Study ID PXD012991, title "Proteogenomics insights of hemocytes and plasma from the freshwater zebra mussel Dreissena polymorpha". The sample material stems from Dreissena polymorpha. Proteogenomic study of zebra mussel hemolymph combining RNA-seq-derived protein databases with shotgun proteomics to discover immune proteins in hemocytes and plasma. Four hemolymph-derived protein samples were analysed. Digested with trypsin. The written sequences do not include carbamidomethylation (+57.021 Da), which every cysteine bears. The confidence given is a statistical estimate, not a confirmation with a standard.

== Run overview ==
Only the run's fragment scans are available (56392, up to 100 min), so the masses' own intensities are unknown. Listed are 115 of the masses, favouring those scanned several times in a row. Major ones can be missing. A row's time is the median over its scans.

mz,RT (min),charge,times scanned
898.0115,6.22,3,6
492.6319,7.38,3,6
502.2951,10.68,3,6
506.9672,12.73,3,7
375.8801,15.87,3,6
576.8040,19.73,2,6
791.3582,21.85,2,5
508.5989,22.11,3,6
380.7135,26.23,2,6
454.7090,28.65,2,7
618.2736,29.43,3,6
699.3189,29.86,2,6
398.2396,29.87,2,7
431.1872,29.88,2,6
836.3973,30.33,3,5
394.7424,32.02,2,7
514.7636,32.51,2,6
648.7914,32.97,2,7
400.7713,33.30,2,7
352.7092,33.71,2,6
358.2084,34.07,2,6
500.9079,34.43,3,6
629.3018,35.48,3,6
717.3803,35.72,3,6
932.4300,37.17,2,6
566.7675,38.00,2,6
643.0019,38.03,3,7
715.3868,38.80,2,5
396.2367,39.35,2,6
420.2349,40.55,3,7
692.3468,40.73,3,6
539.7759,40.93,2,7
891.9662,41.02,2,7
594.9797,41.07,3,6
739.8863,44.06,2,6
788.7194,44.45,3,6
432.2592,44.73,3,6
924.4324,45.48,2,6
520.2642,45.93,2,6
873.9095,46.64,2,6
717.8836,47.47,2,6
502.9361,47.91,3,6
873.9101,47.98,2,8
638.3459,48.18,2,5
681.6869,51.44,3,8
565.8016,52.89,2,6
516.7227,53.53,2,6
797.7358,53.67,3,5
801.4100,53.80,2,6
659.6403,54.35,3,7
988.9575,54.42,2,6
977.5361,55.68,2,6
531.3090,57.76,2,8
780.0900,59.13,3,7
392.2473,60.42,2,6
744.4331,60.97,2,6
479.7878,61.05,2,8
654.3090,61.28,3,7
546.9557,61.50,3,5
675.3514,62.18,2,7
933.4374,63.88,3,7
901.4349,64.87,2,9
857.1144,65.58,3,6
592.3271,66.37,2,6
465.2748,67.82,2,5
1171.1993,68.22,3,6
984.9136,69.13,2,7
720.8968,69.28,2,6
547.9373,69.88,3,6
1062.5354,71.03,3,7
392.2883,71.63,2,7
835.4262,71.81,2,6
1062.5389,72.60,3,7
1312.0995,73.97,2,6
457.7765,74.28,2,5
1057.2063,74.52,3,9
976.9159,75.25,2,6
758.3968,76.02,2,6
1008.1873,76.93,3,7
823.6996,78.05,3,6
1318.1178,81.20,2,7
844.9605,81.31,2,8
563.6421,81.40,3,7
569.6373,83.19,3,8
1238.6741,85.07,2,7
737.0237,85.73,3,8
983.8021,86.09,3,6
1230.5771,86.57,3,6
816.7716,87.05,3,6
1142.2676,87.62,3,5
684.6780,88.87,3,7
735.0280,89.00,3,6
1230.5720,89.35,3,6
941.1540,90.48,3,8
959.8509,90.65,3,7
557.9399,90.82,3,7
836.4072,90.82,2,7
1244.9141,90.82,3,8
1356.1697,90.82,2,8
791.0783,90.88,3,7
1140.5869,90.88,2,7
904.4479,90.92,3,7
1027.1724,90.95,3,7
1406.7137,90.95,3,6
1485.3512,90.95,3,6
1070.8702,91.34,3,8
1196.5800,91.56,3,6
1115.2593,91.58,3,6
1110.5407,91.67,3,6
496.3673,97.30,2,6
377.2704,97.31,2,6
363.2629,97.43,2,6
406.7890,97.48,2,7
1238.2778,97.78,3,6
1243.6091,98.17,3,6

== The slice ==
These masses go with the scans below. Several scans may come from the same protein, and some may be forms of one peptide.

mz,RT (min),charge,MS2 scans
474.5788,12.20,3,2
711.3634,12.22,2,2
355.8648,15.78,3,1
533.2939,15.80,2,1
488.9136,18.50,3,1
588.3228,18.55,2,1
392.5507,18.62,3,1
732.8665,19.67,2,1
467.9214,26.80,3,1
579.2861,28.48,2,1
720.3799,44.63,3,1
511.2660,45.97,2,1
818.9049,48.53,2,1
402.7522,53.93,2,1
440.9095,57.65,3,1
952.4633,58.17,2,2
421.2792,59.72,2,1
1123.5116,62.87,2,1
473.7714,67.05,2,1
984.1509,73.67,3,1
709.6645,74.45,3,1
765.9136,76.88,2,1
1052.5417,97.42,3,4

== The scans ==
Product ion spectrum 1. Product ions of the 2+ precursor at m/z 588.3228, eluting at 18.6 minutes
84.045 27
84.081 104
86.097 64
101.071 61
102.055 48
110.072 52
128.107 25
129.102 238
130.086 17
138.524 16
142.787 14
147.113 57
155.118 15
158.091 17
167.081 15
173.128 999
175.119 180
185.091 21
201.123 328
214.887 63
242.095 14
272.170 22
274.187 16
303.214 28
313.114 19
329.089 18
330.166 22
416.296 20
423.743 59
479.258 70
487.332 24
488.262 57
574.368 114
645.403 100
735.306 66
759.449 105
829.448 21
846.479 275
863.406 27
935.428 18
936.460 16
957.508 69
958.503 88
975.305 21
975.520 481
Peak annotations:
173.128: a2
975.520: y9
201.123: b2
846.479: y8
175.119: y1
574.368: y5
759.449: y7
84.081: imm(K-17)
645.403: y6
958.503: y9-17
479.258: y9-18^2
957.508: y9-18
86.097: imm(L/I)
423.743: y8^2
488.262: y9^2
102.055: imm(E)
303.214: y2
84.045: imm(E-18)
487.332: y4
330.166: b3
829.448: y8-17
416.296: y3
158.091: y1-17
Peptide call: TVESNASALKR (confidence 0.99)
From: DRBM domain-containing protein (DPMN_146025, A0A9D4J1Q6)

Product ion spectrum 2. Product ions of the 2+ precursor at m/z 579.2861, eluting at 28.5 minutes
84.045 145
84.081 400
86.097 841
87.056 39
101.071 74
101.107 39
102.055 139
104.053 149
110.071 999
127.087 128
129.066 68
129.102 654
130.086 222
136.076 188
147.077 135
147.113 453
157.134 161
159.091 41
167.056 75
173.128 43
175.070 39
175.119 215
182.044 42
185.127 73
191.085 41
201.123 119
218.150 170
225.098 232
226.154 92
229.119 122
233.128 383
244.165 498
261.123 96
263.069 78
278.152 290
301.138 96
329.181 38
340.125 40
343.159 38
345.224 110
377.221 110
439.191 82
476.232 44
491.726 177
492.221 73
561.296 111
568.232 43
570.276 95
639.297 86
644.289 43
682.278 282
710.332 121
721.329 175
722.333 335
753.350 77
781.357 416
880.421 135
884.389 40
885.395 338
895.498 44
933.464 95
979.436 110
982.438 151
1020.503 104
Peak annotations:
110.071: imm(H)
129.102: y1-18
147.113: y1
84.081: imm(K-17)
278.152: y2
682.278: b6
225.098: b2
130.086: y1-17
104.053: imm(M)
84.045: imm(E-18)
102.055: imm(E)
880.421: b8
377.221: y3
1020.503: y9
261.123: y2-17
570.276: prec-18^2
933.464: y8
439.191: b4
568.232: b5
340.125: b3
87.056: imm(N)
101.107: imm(K)
343.159: internal-VEN
Peptide call: HSDVENVVMK (confidence 0.99)
From: DRBM domain-containing protein (DPMN_146025, A0A9D4J1Q6)
Probable second peptide in the scan: SSPYCTDVAR (2+), giving b2 175.070, y1 175.119, y3 345.224, y5 561.296, y6 721.329, y7 884.389

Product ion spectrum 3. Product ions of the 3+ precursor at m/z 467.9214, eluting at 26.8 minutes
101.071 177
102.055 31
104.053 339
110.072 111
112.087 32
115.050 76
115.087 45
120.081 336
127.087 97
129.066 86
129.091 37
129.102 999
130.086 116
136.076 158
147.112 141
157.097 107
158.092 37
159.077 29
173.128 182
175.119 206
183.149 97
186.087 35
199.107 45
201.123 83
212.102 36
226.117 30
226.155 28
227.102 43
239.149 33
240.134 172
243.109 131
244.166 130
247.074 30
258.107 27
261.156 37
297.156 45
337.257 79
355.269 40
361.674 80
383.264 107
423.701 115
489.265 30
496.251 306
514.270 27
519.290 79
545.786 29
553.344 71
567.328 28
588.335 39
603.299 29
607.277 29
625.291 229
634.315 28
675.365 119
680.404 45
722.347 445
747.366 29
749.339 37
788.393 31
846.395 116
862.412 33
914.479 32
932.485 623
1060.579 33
Peak annotations:
129.102: a2
932.485: y8
722.347: y6
496.251: y4
625.291: y5
175.119: y1
101.071: imm(Q)
136.076: imm(Y)
243.109: internal-GGQ
157.097: b2
361.674: y6^2
115.050: internal-GG
199.107: internal-PE-28
680.404: b7
227.102: internal-PE
158.092: y1-17
186.087: internal-GQ
1060.579: y9
112.087: imm(R-17)
914.479: y8-18
102.055: imm(E)
607.277: y5-18
226.155: internal-KP
567.328: b6
Peptide call: VGGQKPIPEGYTR (confidence 0.99)
From: Wiskott-Aldrich syndrome protein family member (DPMN_050697, A0A9D4HNB3)
Probable second peptide in the scan: LSIAGNPDDERSK (3+), giving y1 147.112, b2 201.123, y4 519.290, y5 634.315, y6 749.339, y7 846.395

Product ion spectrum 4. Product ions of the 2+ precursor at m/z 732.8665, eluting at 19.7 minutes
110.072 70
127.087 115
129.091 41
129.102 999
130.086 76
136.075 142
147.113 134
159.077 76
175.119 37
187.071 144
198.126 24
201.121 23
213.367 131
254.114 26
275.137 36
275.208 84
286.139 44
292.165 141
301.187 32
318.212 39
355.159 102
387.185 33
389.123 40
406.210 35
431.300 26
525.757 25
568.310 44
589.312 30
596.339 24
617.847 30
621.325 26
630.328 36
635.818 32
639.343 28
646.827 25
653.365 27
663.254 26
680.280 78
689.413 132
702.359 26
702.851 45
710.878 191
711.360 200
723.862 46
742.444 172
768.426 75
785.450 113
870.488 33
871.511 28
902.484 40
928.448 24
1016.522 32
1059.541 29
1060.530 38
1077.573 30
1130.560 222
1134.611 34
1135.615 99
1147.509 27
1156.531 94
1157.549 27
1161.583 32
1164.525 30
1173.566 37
Peak annotations:
129.102: y1-18
136.075: imm(Y)
292.165: b2
147.113: y1
785.450: y6
355.159: internal-PEQ
1156.531: y9-17
680.280: b5
130.086: y1-17
768.426: y6-17
723.862: prec-18^2
389.123: internal-NNC
318.212: y2
1173.566: y9
275.137: b2-17
406.210: b3
301.187: y2-17
1059.541: y8
639.343: internal-PEQLK[+43.0058]
1147.509: b9
431.300: y3
663.254: b5-17
928.448: y7-17
Peptide call: YKNNCPEQLK[+43.0058]K (confidence 0.90)
From: MD-2-related lipid-recognition domain-containing protein (DPMN_188865, A0A9D4DSZ5)

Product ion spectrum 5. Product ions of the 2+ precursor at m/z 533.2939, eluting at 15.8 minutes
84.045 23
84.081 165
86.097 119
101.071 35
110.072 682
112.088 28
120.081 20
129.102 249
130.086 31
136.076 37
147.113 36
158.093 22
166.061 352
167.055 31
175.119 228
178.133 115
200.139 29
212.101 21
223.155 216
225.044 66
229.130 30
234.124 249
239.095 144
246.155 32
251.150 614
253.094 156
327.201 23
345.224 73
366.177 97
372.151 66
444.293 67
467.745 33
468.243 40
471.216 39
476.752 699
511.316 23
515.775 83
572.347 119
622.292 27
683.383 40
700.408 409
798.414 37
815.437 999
Peak annotations:
815.437: y7
476.752: y8^2
110.072: imm(H)
251.150: b2
700.408: y6
175.119: y1
223.155: a2
253.094: internal-HD
86.097: imm(L/I)
572.347: y5
366.177: b3
345.224: y3
444.293: y4
372.151: internal-DQQ
468.243: y8-17^2
683.383: y6-17
471.216: internal-DQQV
798.414: y7-17
101.071: imm(Q)
467.745: y8-18^2
246.155: y2
229.130: y2-17
112.088: imm(R-17)
622.292: b5
327.201: internal-QVV
84.045: imm(Q-17)
158.093: y1-17
Peptide call: LHDQQVVAR (confidence 0.99)
From: Wiskott-Aldrich syndrome protein family member (DPMN_050697, A0A9D4HNB3)

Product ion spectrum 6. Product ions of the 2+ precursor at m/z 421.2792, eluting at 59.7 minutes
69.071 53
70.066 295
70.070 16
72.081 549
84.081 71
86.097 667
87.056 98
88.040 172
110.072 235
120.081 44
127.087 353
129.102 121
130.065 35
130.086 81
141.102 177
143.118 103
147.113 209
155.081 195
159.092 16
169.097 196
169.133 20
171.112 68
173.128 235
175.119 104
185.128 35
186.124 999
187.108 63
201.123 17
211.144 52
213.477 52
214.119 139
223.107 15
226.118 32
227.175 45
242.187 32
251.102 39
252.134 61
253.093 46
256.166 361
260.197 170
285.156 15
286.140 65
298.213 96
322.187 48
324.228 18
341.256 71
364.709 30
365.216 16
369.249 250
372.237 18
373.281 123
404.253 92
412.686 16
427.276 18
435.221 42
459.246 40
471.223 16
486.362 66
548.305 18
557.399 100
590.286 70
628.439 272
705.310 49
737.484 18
Peak annotations:
186.124: a2
86.097: imm(L/I)
72.081: imm(V)
256.166: internal-AAL
628.439: y6
369.249: internal-AALL
147.113: y1
260.197: y2
214.119: b2
373.281: y3
129.102: y1-18
143.118: internal-VA-28
557.399: y5
87.056: a1
298.213: internal-ALL
130.086: y1-17
84.081: imm(K-17)
171.112: internal-VA
486.362: y4
227.175: internal-LL
185.128: internal-AL
242.187: y2-18
285.156: b3
Peptide call: NVAALLLK (confidence 0.99)
From: ADF-H domain-containing protein (DPMN_095697, A0A9D4L6Z7)

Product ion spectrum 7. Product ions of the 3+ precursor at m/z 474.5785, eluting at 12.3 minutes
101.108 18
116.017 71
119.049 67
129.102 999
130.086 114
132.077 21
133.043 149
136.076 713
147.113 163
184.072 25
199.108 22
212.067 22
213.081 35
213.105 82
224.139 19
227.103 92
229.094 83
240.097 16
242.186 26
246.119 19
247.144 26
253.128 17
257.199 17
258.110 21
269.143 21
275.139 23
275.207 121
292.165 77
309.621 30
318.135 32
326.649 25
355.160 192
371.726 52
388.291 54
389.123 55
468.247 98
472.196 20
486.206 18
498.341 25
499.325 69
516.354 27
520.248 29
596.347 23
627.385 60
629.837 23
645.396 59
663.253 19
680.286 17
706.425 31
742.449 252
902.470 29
Against scan 4, the neutral mass is about 43.00 Da lighter. Shared peaks include that scan's b2, b5 and y1. Shifted by that mass: that scan's y2 to 275.207, y3 to 388.291, y6 to 742.449.
Peak annotations:
129.102: y1-18
136.076: imm(Y)
742.449: y6
355.160: internal-PEQ
147.113: y1
133.043: imm(C(cam))
275.207: y2
130.086: y1-17
468.247: internal-PEQL
227.103: internal-PE
229.094: internal-NN
292.165: b2
499.325: y4-17
627.385: y5-18
645.396: y5
389.123: internal-NNC
388.291: y3
371.726: y6^2
902.470: y7
520.248: b4
516.354: y4
242.186: internal-LK
498.341: y4-18
275.139: b2-17
629.837: y10^2
199.108: internal-PE-28
258.110: internal-EQ
663.253: b5-17
101.108: imm(K)
680.286: b5
257.199: y2-18
240.097: internal-EQ-18
Peptide call: YKNNCPEQLKK (confidence 0.99)
From: MD-2-related lipid-recognition domain-containing protein (DPMN_188865, A0A9D4DSZ5)

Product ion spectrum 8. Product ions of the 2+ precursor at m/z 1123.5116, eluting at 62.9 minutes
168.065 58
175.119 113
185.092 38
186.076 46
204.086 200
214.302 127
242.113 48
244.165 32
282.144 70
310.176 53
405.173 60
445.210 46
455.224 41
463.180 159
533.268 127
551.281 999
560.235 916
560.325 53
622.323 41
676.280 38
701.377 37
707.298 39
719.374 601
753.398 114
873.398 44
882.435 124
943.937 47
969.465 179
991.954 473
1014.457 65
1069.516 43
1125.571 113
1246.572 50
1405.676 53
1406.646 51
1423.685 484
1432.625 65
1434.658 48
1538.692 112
Peak annotations:
551.281: y5
560.235: internal-PPSYD
719.374: y7
1423.685: y14
991.954: y19^2
969.465: y9
463.180: internal-PSYD
533.268: y5-18
882.435: y8
1125.571: y11
1538.692: y15
282.144: internal-PPS
405.173: internal-PGSY
1405.676: y14-18
310.176: y2
1406.646: y14-17
242.113: internal-PGS
445.210: internal-PPSY
455.224: internal-PSNGV
622.323: y6
707.298: b6
185.092: internal-PS
Peptide call: FDPPSYDPSNGVSYPAPGSYK picked at isotope +1 (confidence 0.99)
From: DRBM domain-containing protein (DPMN_146025, A0A9D4J1Q6)

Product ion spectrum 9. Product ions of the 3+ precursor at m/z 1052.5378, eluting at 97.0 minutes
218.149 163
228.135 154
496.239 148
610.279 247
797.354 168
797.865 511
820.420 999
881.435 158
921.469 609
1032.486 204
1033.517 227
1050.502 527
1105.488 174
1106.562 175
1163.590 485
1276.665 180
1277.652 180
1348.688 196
Peak annotations: none made
Peptide call: no peptide assigned

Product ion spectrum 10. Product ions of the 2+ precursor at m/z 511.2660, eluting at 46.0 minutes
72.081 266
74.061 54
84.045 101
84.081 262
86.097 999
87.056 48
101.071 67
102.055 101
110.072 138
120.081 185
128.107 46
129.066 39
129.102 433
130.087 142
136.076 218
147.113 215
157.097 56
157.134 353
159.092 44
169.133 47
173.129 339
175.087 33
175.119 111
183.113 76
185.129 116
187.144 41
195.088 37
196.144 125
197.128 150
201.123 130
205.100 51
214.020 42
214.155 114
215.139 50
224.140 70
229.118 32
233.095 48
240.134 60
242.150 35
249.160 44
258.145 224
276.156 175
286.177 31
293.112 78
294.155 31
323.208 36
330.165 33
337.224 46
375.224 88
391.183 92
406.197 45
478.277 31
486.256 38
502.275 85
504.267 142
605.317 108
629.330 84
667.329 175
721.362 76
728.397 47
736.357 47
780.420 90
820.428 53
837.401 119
Peak annotations:
86.097: imm(L/I)
129.102: y1-18
157.134: a2
84.081: imm(K-17)
258.145: y2-18
147.113: y1
276.156: y2
130.087: y1-17
504.267: y4
837.401: y7
185.129: b2
605.317: y5
84.045: imm(E-18)
102.055: imm(E)
391.183: y3
74.061: imm(T)
736.357: y6
486.256: y4-18
330.165: internal-TLD
294.155: y5-18^2
286.177: b3
Peptide call: ALTMTLDEK (confidence 0.99)
From: DRBM domain-containing protein (DPMN_146025, A0A9D4J1Q6)

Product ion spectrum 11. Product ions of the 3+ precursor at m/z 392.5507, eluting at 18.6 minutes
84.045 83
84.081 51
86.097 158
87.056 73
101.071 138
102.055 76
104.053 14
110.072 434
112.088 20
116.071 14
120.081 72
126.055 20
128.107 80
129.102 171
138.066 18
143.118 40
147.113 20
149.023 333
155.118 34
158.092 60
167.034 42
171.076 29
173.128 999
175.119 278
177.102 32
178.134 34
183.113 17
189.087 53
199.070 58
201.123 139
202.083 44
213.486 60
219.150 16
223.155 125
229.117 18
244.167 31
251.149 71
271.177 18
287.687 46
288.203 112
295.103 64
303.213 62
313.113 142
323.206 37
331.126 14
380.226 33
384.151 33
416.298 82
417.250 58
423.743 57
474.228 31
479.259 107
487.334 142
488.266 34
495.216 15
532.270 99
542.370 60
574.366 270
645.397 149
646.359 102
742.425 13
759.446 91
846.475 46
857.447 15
Same neutral mass as scan 1, in a different charge state and at about the same time. Recurring here: scan 1's y3, y4, y5, y6, y7, y8, y8^2 and y9^2.
Peak annotations:
173.128: a2
175.119: y1
574.366: y5
86.097: imm(L/I)
645.397: y6
487.334: y4
313.113: internal-ESN-18
201.123: b2
479.259: y9-18^2
759.446: y7
84.045: imm(E-18)
416.298: y3
102.055: imm(E)
87.056: imm(N)
303.213: y2
158.092: y1-17
423.743: y8^2
84.081: imm(K-17)
846.475: y8
287.687: y5^2
202.083: internal-SN
323.206: y6^2
488.266: y9^2
380.226: y7^2
112.088: imm(R-17)
229.117: internal-VE
183.113: b2-18
331.126: internal-ESN
742.425: y7-17
Peptide call: TVESNASALKR (confidence 0.99)
From: DRBM domain-containing protein (DPMN_146025, A0A9D4J1Q6)

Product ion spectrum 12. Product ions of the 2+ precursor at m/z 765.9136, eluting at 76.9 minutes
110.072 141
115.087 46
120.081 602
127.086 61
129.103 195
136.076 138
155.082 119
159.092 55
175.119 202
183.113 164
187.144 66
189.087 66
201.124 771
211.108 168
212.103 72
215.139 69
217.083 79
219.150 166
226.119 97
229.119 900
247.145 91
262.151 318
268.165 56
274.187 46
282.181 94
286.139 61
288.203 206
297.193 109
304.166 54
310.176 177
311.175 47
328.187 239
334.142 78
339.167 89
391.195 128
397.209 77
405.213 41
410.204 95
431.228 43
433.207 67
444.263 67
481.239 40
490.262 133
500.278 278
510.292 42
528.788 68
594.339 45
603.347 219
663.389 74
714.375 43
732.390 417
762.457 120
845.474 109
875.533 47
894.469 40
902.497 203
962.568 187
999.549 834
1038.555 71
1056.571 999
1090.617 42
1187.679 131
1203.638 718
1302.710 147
Peak annotations:
1056.571: y10
229.119: b2
999.549: y9
201.124: a2
1203.638: y11
120.081: imm(F)
732.390: y6
262.151: y2
500.278: y9^2
328.187: b3
603.347: y5
902.497: y8
175.119: y1
310.176: b3-18
211.108: b2-18
219.150: internal-VF-28
1302.710: y12
490.262: y4
391.195: y3
155.082: internal-GP
845.474: y7
247.145: internal-VF
217.083: internal-ES
397.209: internal-PGIE
212.103: internal-GPG
1038.555: y10-18
528.788: y10^2
189.087: internal-ES-28
127.086: internal-GP-28
268.165: internal-PGI
304.166: internal-VFG
714.375: y6-18
510.292: internal-PGIEL
Peptide call: EVVFGPGIELVESR (confidence 0.99)
From: DRBM domain-containing protein (DPMN_146025, A0A9D4J1Q6)

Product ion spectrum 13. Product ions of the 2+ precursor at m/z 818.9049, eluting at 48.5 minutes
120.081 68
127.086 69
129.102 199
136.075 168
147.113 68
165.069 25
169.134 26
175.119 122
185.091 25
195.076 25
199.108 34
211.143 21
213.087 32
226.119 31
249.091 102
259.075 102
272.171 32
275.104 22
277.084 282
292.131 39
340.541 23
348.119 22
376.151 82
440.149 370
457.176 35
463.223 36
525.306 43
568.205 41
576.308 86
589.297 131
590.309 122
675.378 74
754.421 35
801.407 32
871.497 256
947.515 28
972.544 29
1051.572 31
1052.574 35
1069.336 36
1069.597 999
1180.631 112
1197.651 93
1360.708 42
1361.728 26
Peak annotations:
1069.597: y10
440.149: b3
277.084: b2
871.497: y8
136.075: imm(Y)
175.119: y1
1180.631: y11-17
249.091: a2
259.075: b2-18
1197.651: y11
576.308: y5
376.151: b3-64
675.378: y6
1360.708: y12
568.205: b4
292.131: internal-YQ
463.223: y4
1052.574: y10-17
199.108: internal-PT
213.087: b2-64
226.119: internal-QP
972.544: y9
Peptide call: M[+15.9949]EYQPTPVVLSNSR (confidence 0.99)
From: DRBM domain-containing protein (DPMN_146025, A0A9D4J1Q6)

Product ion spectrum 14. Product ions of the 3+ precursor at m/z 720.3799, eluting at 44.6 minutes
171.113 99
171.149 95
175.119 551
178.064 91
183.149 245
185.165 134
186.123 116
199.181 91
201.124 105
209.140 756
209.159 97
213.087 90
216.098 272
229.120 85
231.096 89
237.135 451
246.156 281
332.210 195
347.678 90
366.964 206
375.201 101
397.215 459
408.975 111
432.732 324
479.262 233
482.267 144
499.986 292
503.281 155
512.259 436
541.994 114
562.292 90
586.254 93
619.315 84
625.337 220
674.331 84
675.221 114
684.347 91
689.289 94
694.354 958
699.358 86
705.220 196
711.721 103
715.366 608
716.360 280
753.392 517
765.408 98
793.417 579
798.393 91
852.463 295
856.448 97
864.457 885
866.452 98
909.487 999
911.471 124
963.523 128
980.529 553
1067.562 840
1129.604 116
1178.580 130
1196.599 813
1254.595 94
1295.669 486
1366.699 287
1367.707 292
Peak annotations:
909.487: y8
694.354: b6
864.457: b8
1067.562: y10
1196.599: y11
209.140: a2
793.417: b7
980.529: y9
175.119: y1
753.392: y6
1295.669: y12
397.215: b7^2
237.135: b2
512.259: y4
432.732: b8^2
852.463: y7
1367.707: y13 isotope
1366.699: y13
246.156: y2
216.098: internal-TN
479.262: b4
625.337: y5
332.210: b3-18
482.267: b9^2
1178.580: y11-18
963.523: b9
201.124: internal-VE-28
375.201: y3
171.113: internal-VA
213.087: internal-ET-18
347.678: b6^2
562.292: b5-18
231.096: internal-ET
229.120: internal-VE
Peptide call: HVLETNVAVESAGVQLHEAR (confidence 0.99)
From: t-SNARE coiled-coil homology domain-containing protein (DPMN_089937, A0A9D4KWU9)

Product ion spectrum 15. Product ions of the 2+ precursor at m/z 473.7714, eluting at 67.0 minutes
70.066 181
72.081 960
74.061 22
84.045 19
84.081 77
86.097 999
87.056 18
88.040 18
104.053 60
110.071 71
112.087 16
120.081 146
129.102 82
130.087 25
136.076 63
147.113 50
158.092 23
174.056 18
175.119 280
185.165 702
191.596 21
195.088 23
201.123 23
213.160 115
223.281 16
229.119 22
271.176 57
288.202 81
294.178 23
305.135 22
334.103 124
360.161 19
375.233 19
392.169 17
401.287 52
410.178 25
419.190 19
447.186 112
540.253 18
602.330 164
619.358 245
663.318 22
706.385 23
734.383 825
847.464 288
Peak annotations:
86.097: imm(L/I)
72.081: imm(V)
734.383: y6
185.165: a2
847.464: y7
175.119: y1
602.330: b5
213.160: b2
288.202: y2
104.053: imm(M)
271.176: y2-17
158.092: y1-17
84.045: imm(E-18)
112.087: imm(R-17)
Peptide call: VIIEM[+15.9949]GLR (confidence 0.25) or something else (confidence 0.75)
From: ABC transporter domain-containing protein (DPMN_101697, A0A9D4R8K2), if the peptide is right

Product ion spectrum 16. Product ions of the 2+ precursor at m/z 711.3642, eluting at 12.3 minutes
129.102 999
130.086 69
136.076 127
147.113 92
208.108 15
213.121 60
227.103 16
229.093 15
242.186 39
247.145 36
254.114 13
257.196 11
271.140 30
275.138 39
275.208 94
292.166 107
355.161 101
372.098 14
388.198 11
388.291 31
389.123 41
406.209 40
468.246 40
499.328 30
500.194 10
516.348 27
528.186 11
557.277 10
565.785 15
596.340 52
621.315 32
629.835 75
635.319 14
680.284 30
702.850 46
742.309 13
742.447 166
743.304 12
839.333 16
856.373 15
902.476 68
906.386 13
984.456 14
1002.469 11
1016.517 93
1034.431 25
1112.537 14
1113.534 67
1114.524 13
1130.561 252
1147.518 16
Same neutral mass as scan 7, at another charge and at about the same time. The peaks in common include scan 7's b5, y1, y2, y3, y4, y6, y7 and y10^2.
Peak annotations:
129.102: y1-18
1130.561: y9
742.447: y6
136.076: imm(Y)
292.166: b2
355.161: internal-PEQ
275.208: y2
1016.517: y8
147.113: y1
629.835: y10^2
130.086: y1-17
902.476: y7
1113.534: y9-17
596.340: internal-PEQLK
702.850: prec-17^2
389.123: internal-NNC
406.209: b3
468.246: internal-PEQL
242.186: internal-LK
275.138: b2-17
621.315: y10-17^2
388.291: y3
680.284: b5
499.328: y4-17
516.348: y4
1034.431: b8
227.103: internal-PE
1147.518: b9
229.093: internal-NN
565.785: y9^2
906.386: b7
257.196: y2-18
388.198: b3-18
557.277: y9-17^2
Peptide call: YKNNCPEQLKK (confidence 0.99)
From: MD-2-related lipid-recognition domain-containing protein (DPMN_188865, A0A9D4DSZ5)

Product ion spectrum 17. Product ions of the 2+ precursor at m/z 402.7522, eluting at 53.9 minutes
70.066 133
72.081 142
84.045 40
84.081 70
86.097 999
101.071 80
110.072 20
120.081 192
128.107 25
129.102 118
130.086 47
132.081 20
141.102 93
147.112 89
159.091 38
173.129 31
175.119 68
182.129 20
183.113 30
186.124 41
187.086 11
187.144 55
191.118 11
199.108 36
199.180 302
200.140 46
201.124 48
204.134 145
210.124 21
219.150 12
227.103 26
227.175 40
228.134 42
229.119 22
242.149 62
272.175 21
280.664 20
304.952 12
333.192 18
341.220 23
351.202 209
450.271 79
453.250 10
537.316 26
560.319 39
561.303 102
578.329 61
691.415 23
Peak annotations:
86.097: imm(L/I)
199.180: a2
351.202: y3
120.081: imm(F)
204.134: y2
72.081: imm(V)
129.102: y1-18
561.303: y5-17
147.112: y1
101.071: imm(Q)
450.271: y4
84.081: imm(K-17)
242.149: internal-LQ
578.329: y5
130.086: y1-17
200.140: internal-QV-28
228.134: internal-QV
186.124: y2-18
84.045: imm(Q-17)
227.175: b2
341.220: internal-LQV
691.415: y6
333.192: y3-18
Peptide call: LLQVFGK (confidence 0.99)
From: Actin-modulator (DPMN_005511, A0A9D4MQI3)

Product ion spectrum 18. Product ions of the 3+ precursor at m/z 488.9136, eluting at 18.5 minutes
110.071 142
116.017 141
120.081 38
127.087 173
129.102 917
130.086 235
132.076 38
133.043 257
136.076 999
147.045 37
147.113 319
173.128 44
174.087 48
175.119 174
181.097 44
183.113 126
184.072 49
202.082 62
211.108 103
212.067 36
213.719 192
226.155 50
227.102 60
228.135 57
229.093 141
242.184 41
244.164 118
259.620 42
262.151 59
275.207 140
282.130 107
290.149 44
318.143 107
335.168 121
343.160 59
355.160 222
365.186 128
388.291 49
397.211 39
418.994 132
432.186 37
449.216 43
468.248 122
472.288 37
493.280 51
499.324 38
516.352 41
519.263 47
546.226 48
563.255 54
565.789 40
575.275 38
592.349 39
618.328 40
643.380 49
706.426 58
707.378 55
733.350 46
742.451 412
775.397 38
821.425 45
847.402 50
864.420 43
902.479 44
Against scan 16, the neutral mass is about 43.01 Da heavier. Shared peaks include that scan's y1, y2, y3, y4, y6, y7 and y9^2. Shifted by that mass: that scan's b2 to 335.168, b3 to 449.216.
Peak annotations:
136.076: imm(Y)
129.102: y1-18
742.451: y6
147.113: y1
133.043: imm(C(cam))
130.086: y1-17
355.160: internal-PEQ
275.207: y2
468.248: internal-PEQL
335.168: b2
318.143: b2-17
282.130: b4^2
563.255: b4
388.291: y3
546.226: b4-17
902.479: y7
449.216: b3
516.352: y4
565.789: y9^2
499.324: y4-17
432.186: b3-17
Peptide call: [+43.0058]-YKNNCPEQLKK (confidence 0.55) or YK[+43.0058]NNCPEQLKK (confidence 0.30)
From: MD-2-related lipid-recognition domain-containing protein (DPMN_188865, A0A9D4DSZ5)

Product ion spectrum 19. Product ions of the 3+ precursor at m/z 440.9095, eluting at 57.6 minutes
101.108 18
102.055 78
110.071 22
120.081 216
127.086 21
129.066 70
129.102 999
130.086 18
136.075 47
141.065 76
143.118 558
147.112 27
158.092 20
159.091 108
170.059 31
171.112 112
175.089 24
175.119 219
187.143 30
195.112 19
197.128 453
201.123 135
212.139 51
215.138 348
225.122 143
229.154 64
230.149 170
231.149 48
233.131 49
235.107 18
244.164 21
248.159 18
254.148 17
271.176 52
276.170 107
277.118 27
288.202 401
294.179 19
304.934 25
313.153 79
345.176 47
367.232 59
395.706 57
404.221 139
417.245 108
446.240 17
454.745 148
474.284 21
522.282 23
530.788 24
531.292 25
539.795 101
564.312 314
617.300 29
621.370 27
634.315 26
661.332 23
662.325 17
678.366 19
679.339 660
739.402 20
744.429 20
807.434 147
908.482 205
Peak annotations:
679.339: y5
143.118: internal-LG-28
288.202: y2
215.138: a2
564.312: y4
175.119: y1
120.081: imm(F)
908.482: y7
230.149: internal-TK
454.745: y7^2
807.434: y6
225.122: b2-18
404.221: y6^2
171.112: internal-LG
417.245: y3
539.795: y9^2
102.055: a1
395.706: y6-17^2
271.176: y2-17
212.139: internal-TK-18
345.176: internal-TKD
277.118: internal-FE
531.292: y9-18^2 isotope
530.788: y9-18^2
661.332: y5-18
739.402: b7-18
158.092: y1-17
101.108: imm(K)
Peptide call: ELGITKDFEIR (confidence 0.99)
From: ADF-H domain-containing protein (DPMN_095697, A0A9D4L6Z7)

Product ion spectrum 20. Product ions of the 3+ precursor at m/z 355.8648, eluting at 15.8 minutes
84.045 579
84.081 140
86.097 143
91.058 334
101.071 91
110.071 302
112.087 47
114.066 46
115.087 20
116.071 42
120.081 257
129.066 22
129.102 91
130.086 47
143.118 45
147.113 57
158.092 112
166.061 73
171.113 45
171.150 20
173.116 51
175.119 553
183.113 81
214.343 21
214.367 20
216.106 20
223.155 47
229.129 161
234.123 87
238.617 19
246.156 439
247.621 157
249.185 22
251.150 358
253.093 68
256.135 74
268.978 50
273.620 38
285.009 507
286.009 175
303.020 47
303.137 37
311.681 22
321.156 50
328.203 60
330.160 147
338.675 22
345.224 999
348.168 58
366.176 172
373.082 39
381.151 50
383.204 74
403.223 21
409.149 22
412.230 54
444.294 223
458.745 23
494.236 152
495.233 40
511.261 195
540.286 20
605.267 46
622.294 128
Same neutral mass as scan 5, at another charge and at about the same time. The peaks in common include that scan's b2, b3, b5, y1, y2, y3 and y4.
Peak annotations:
345.224: y3
84.045: imm(Q-17)
175.119: y1
246.156: y2
251.150: b2
110.071: imm(H)
444.294: y4
366.176: b3
229.129: y2-17
247.621: b4^2
494.236: b4
86.097: imm(L/I)
622.294: b5
158.092: y1-17
101.071: imm(Q)
253.093: internal-HD
348.168: b3-18
173.116: y3^2
381.151: internal-HDQ
112.087: imm(R-17)
223.155: a2
605.267: b5-17
171.113: internal-VA
143.118: internal-VA-28
303.137: b5-17^2
238.617: b4-18^2
Peptide call: LHDQQVVAR (confidence 0.99)
From: Wiskott-Aldrich syndrome protein family member (DPMN_050697, A0A9D4HNB3)

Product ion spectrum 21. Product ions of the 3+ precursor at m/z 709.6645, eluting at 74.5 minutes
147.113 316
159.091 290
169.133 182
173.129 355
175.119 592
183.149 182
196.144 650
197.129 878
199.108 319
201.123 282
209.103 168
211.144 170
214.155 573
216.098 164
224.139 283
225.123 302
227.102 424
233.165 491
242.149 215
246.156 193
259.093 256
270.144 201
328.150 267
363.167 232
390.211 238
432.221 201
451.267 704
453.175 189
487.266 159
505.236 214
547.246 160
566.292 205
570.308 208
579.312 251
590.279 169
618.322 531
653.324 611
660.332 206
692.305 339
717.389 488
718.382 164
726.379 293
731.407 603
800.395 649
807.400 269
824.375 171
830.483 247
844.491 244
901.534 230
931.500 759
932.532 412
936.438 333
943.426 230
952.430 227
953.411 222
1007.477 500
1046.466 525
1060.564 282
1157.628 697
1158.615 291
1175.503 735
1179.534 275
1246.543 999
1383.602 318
Peak annotations:
1246.543: y10
1175.503: y9
451.267: y3
800.395: y6
653.324: y5
175.119: y1
214.155: a2
1046.466: y8
692.305: y11^2
1383.602: y11
225.123: b2-17
726.379: b7-18
224.139: b2-18
1179.534: b11-17
943.426: y16^2
242.149: b2
566.292: y4
432.221: b8-18^2
453.175: internal-HAED
Peptide call: QLSSLSQHAEDMFSDLYR (confidence 0.99)
From: Wiskott-Aldrich syndrome protein family member (DPMN_050697, A0A9D4HNB3)

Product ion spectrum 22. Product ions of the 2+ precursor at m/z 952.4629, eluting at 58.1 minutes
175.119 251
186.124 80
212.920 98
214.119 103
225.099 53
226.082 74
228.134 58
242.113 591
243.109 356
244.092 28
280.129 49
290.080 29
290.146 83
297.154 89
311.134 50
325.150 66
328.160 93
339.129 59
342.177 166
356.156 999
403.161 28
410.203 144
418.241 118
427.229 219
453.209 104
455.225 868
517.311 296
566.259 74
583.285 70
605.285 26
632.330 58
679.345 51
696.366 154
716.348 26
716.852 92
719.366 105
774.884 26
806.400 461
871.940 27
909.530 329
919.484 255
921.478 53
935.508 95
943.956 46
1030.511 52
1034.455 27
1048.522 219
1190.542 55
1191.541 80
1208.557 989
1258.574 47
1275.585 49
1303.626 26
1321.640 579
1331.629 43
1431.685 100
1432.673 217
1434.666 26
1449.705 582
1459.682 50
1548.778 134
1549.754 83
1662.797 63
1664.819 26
Peak annotations:
356.156: b3
1208.557: y10
455.225: b4
242.113: b2
1449.705: y12
1321.640: y11
806.400: y7
243.109: internal-QN
517.311: y4
919.484: y8
175.119: y1
427.229: a4
1048.522: y9
1432.673: y12-17
342.177: internal-QNV
696.366: b6
1548.778: y13
418.241: y3
719.366: y6
214.119: a2
1431.685: y12-18
328.160: a3
290.146: y2
1191.541: y10-17
566.259: b5-17
583.285: b5
1662.797: y14
339.129: b3-17
228.134: internal-VQ
632.330: y5
1190.542: y10-18
1030.511: y9-18
679.345: b6-17
943.956: prec-17^2
290.080: internal-CE
403.161: internal-ICE
716.348: y12-18^2
774.884: y13^2
1303.626: y11-18
Peptide call: [+42.0106]-AQNVQICEISSDVKDR (confidence 0.99)
From: ADF-H domain-containing protein (DPMN_095697, A0A9D4L6Z7)

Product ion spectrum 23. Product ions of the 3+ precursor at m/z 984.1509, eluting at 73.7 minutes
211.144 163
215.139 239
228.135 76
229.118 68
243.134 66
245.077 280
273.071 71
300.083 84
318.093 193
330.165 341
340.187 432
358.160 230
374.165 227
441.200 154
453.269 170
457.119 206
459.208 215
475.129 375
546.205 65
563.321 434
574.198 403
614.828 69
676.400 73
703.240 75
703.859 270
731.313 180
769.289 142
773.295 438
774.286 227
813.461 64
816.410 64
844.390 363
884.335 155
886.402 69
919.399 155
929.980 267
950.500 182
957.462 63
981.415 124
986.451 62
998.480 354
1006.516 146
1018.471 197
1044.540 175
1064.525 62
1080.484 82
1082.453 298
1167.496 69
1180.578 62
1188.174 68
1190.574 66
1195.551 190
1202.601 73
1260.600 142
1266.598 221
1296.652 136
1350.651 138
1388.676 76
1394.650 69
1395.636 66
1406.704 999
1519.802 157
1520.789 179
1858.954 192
Peak annotations:
1406.704: y12
563.321: y5
340.187: internal-EPI
330.165: b3
703.859: y12^2
929.980: y16^2
215.139: b2
358.160: internal-LDE
459.208: b4
1858.954: y16
731.313: internal-PETEHH
453.269: internal-PIEI
1519.802: y13
441.200: b4-18
1388.676: y12-18
676.400: y6
816.410: y14-17^2
813.461: y7
1180.578: y21-18^2
Peptide call: TLDELGDSMEPIEIPETEHHLPFTAK picked at isotope +1 (confidence 0.90)
From: DRBM domain-containing protein (DPMN_146025, A0A9D4J1Q6)

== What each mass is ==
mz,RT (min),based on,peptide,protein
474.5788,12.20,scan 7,YKNNCPEQLKK,MD-2-related lipid-recognition domain-containing protein (A0A9D4DSZ5)
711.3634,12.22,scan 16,YKNNCPEQLKK,MD-2-related lipid-recognition domain-containing protein (A0A9D4DSZ5)
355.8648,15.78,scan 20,LHDQQVVAR,Wiskott-Aldrich syndrome protein family member (A0A9D4HNB3)
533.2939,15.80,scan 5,LHDQQVVAR,Wiskott-Aldrich syndrome protein family member (A0A9D4HNB3)
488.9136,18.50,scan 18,[+43.0058]-YKNNCPEQLKK (site uncertain),MD-2-related lipid-recognition domain-containing protein (A0A9D4DSZ5)
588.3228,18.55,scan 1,TVESNASALKR,DRBM domain-containing protein (A0A9D4J1Q6)
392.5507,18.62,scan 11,TVESNASALKR,DRBM domain-containing protein (A0A9D4J1Q6)
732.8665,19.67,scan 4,YKNNCPEQLK[+43.0058]K,MD-2-related lipid-recognition domain-containing protein (A0A9D4DSZ5)
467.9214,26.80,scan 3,VGGQKPIPEGYTR,Wiskott-Aldrich syndrome protein family member (A0A9D4HNB3)
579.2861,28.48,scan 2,HSDVENVVMK,DRBM domain-containing protein (A0A9D4J1Q6)
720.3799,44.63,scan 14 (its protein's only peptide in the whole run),HVLETNVAVESAGVQLHEAR,t-SNARE coiled-coil homology domain-containing protein (A0A9D4KWU9) (rests on one peptide)
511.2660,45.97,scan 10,ALTMTLDEK,DRBM domain-containing protein (A0A9D4J1Q6)
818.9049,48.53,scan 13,M[+15.9949]EYQPTPVVLSNSR,DRBM domain-containing protein (A0A9D4J1Q6)
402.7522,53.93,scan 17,LLQVFGK,Actin-modulator (A0A9D4MQI3)
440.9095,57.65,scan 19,ELGITKDFEIR,ADF-H domain-containing protein (A0A9D4L6Z7)
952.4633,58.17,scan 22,[+42.0106]-AQNVQICEISSDVKDR,ADF-H domain-containing protein (A0A9D4L6Z7)
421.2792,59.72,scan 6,NVAALLLK,ADF-H domain-containing protein (A0A9D4L6Z7)
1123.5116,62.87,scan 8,FDPPSYDPSNGVSYPAPGSYK picked at isotope +1,DRBM domain-containing protein (A0A9D4J1Q6)
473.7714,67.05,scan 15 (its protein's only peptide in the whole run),VIIEM[+15.9949]GLR (only a guess),"ABC transporter domain-containing protein (A0A9D4R8K2), if the peptide is right (rests on one peptide)"
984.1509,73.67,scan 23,TLDELGDSMEPIEIPETEHHLPFTAK picked at isotope +1,DRBM domain-containing protein (A0A9D4J1Q6)
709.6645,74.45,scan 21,QLSSLSQHAEDMFSDLYR,Wiskott-Aldrich syndrome protein family member (A0A9D4HNB3)
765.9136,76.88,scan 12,EVVFGPGIELVESR,DRBM domain-containing protein (A0A9D4J1Q6)
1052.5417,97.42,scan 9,no label,-

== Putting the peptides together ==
- Scans 1, 2, 8, 10, 11, 12, 13 and 23: 7 peptides of DRBM domain-containing protein (DPMN_146025, A0A9D4J1Q6). These scans cover residues 31-51, 409-422, 463-488, 620-630, 782-790, 799-812 and 872-881 of its 898 residues.
- Scans 3, 5, 20 and 21: 3 peptides of Wiskott-Aldrich syndrome protein family member (DPMN_050697, A0A9D4HNB3). These scans cover residues 40-57, 106-114 and 226-238 of its 611 residues.
- Scans 6, 19 and 22: 3 peptides of ADF-H domain-containing protein (DPMN_095697, A0A9D4L6Z7). These scans cover residues 2-17, 28-35 and 114-124 of its 142 residues.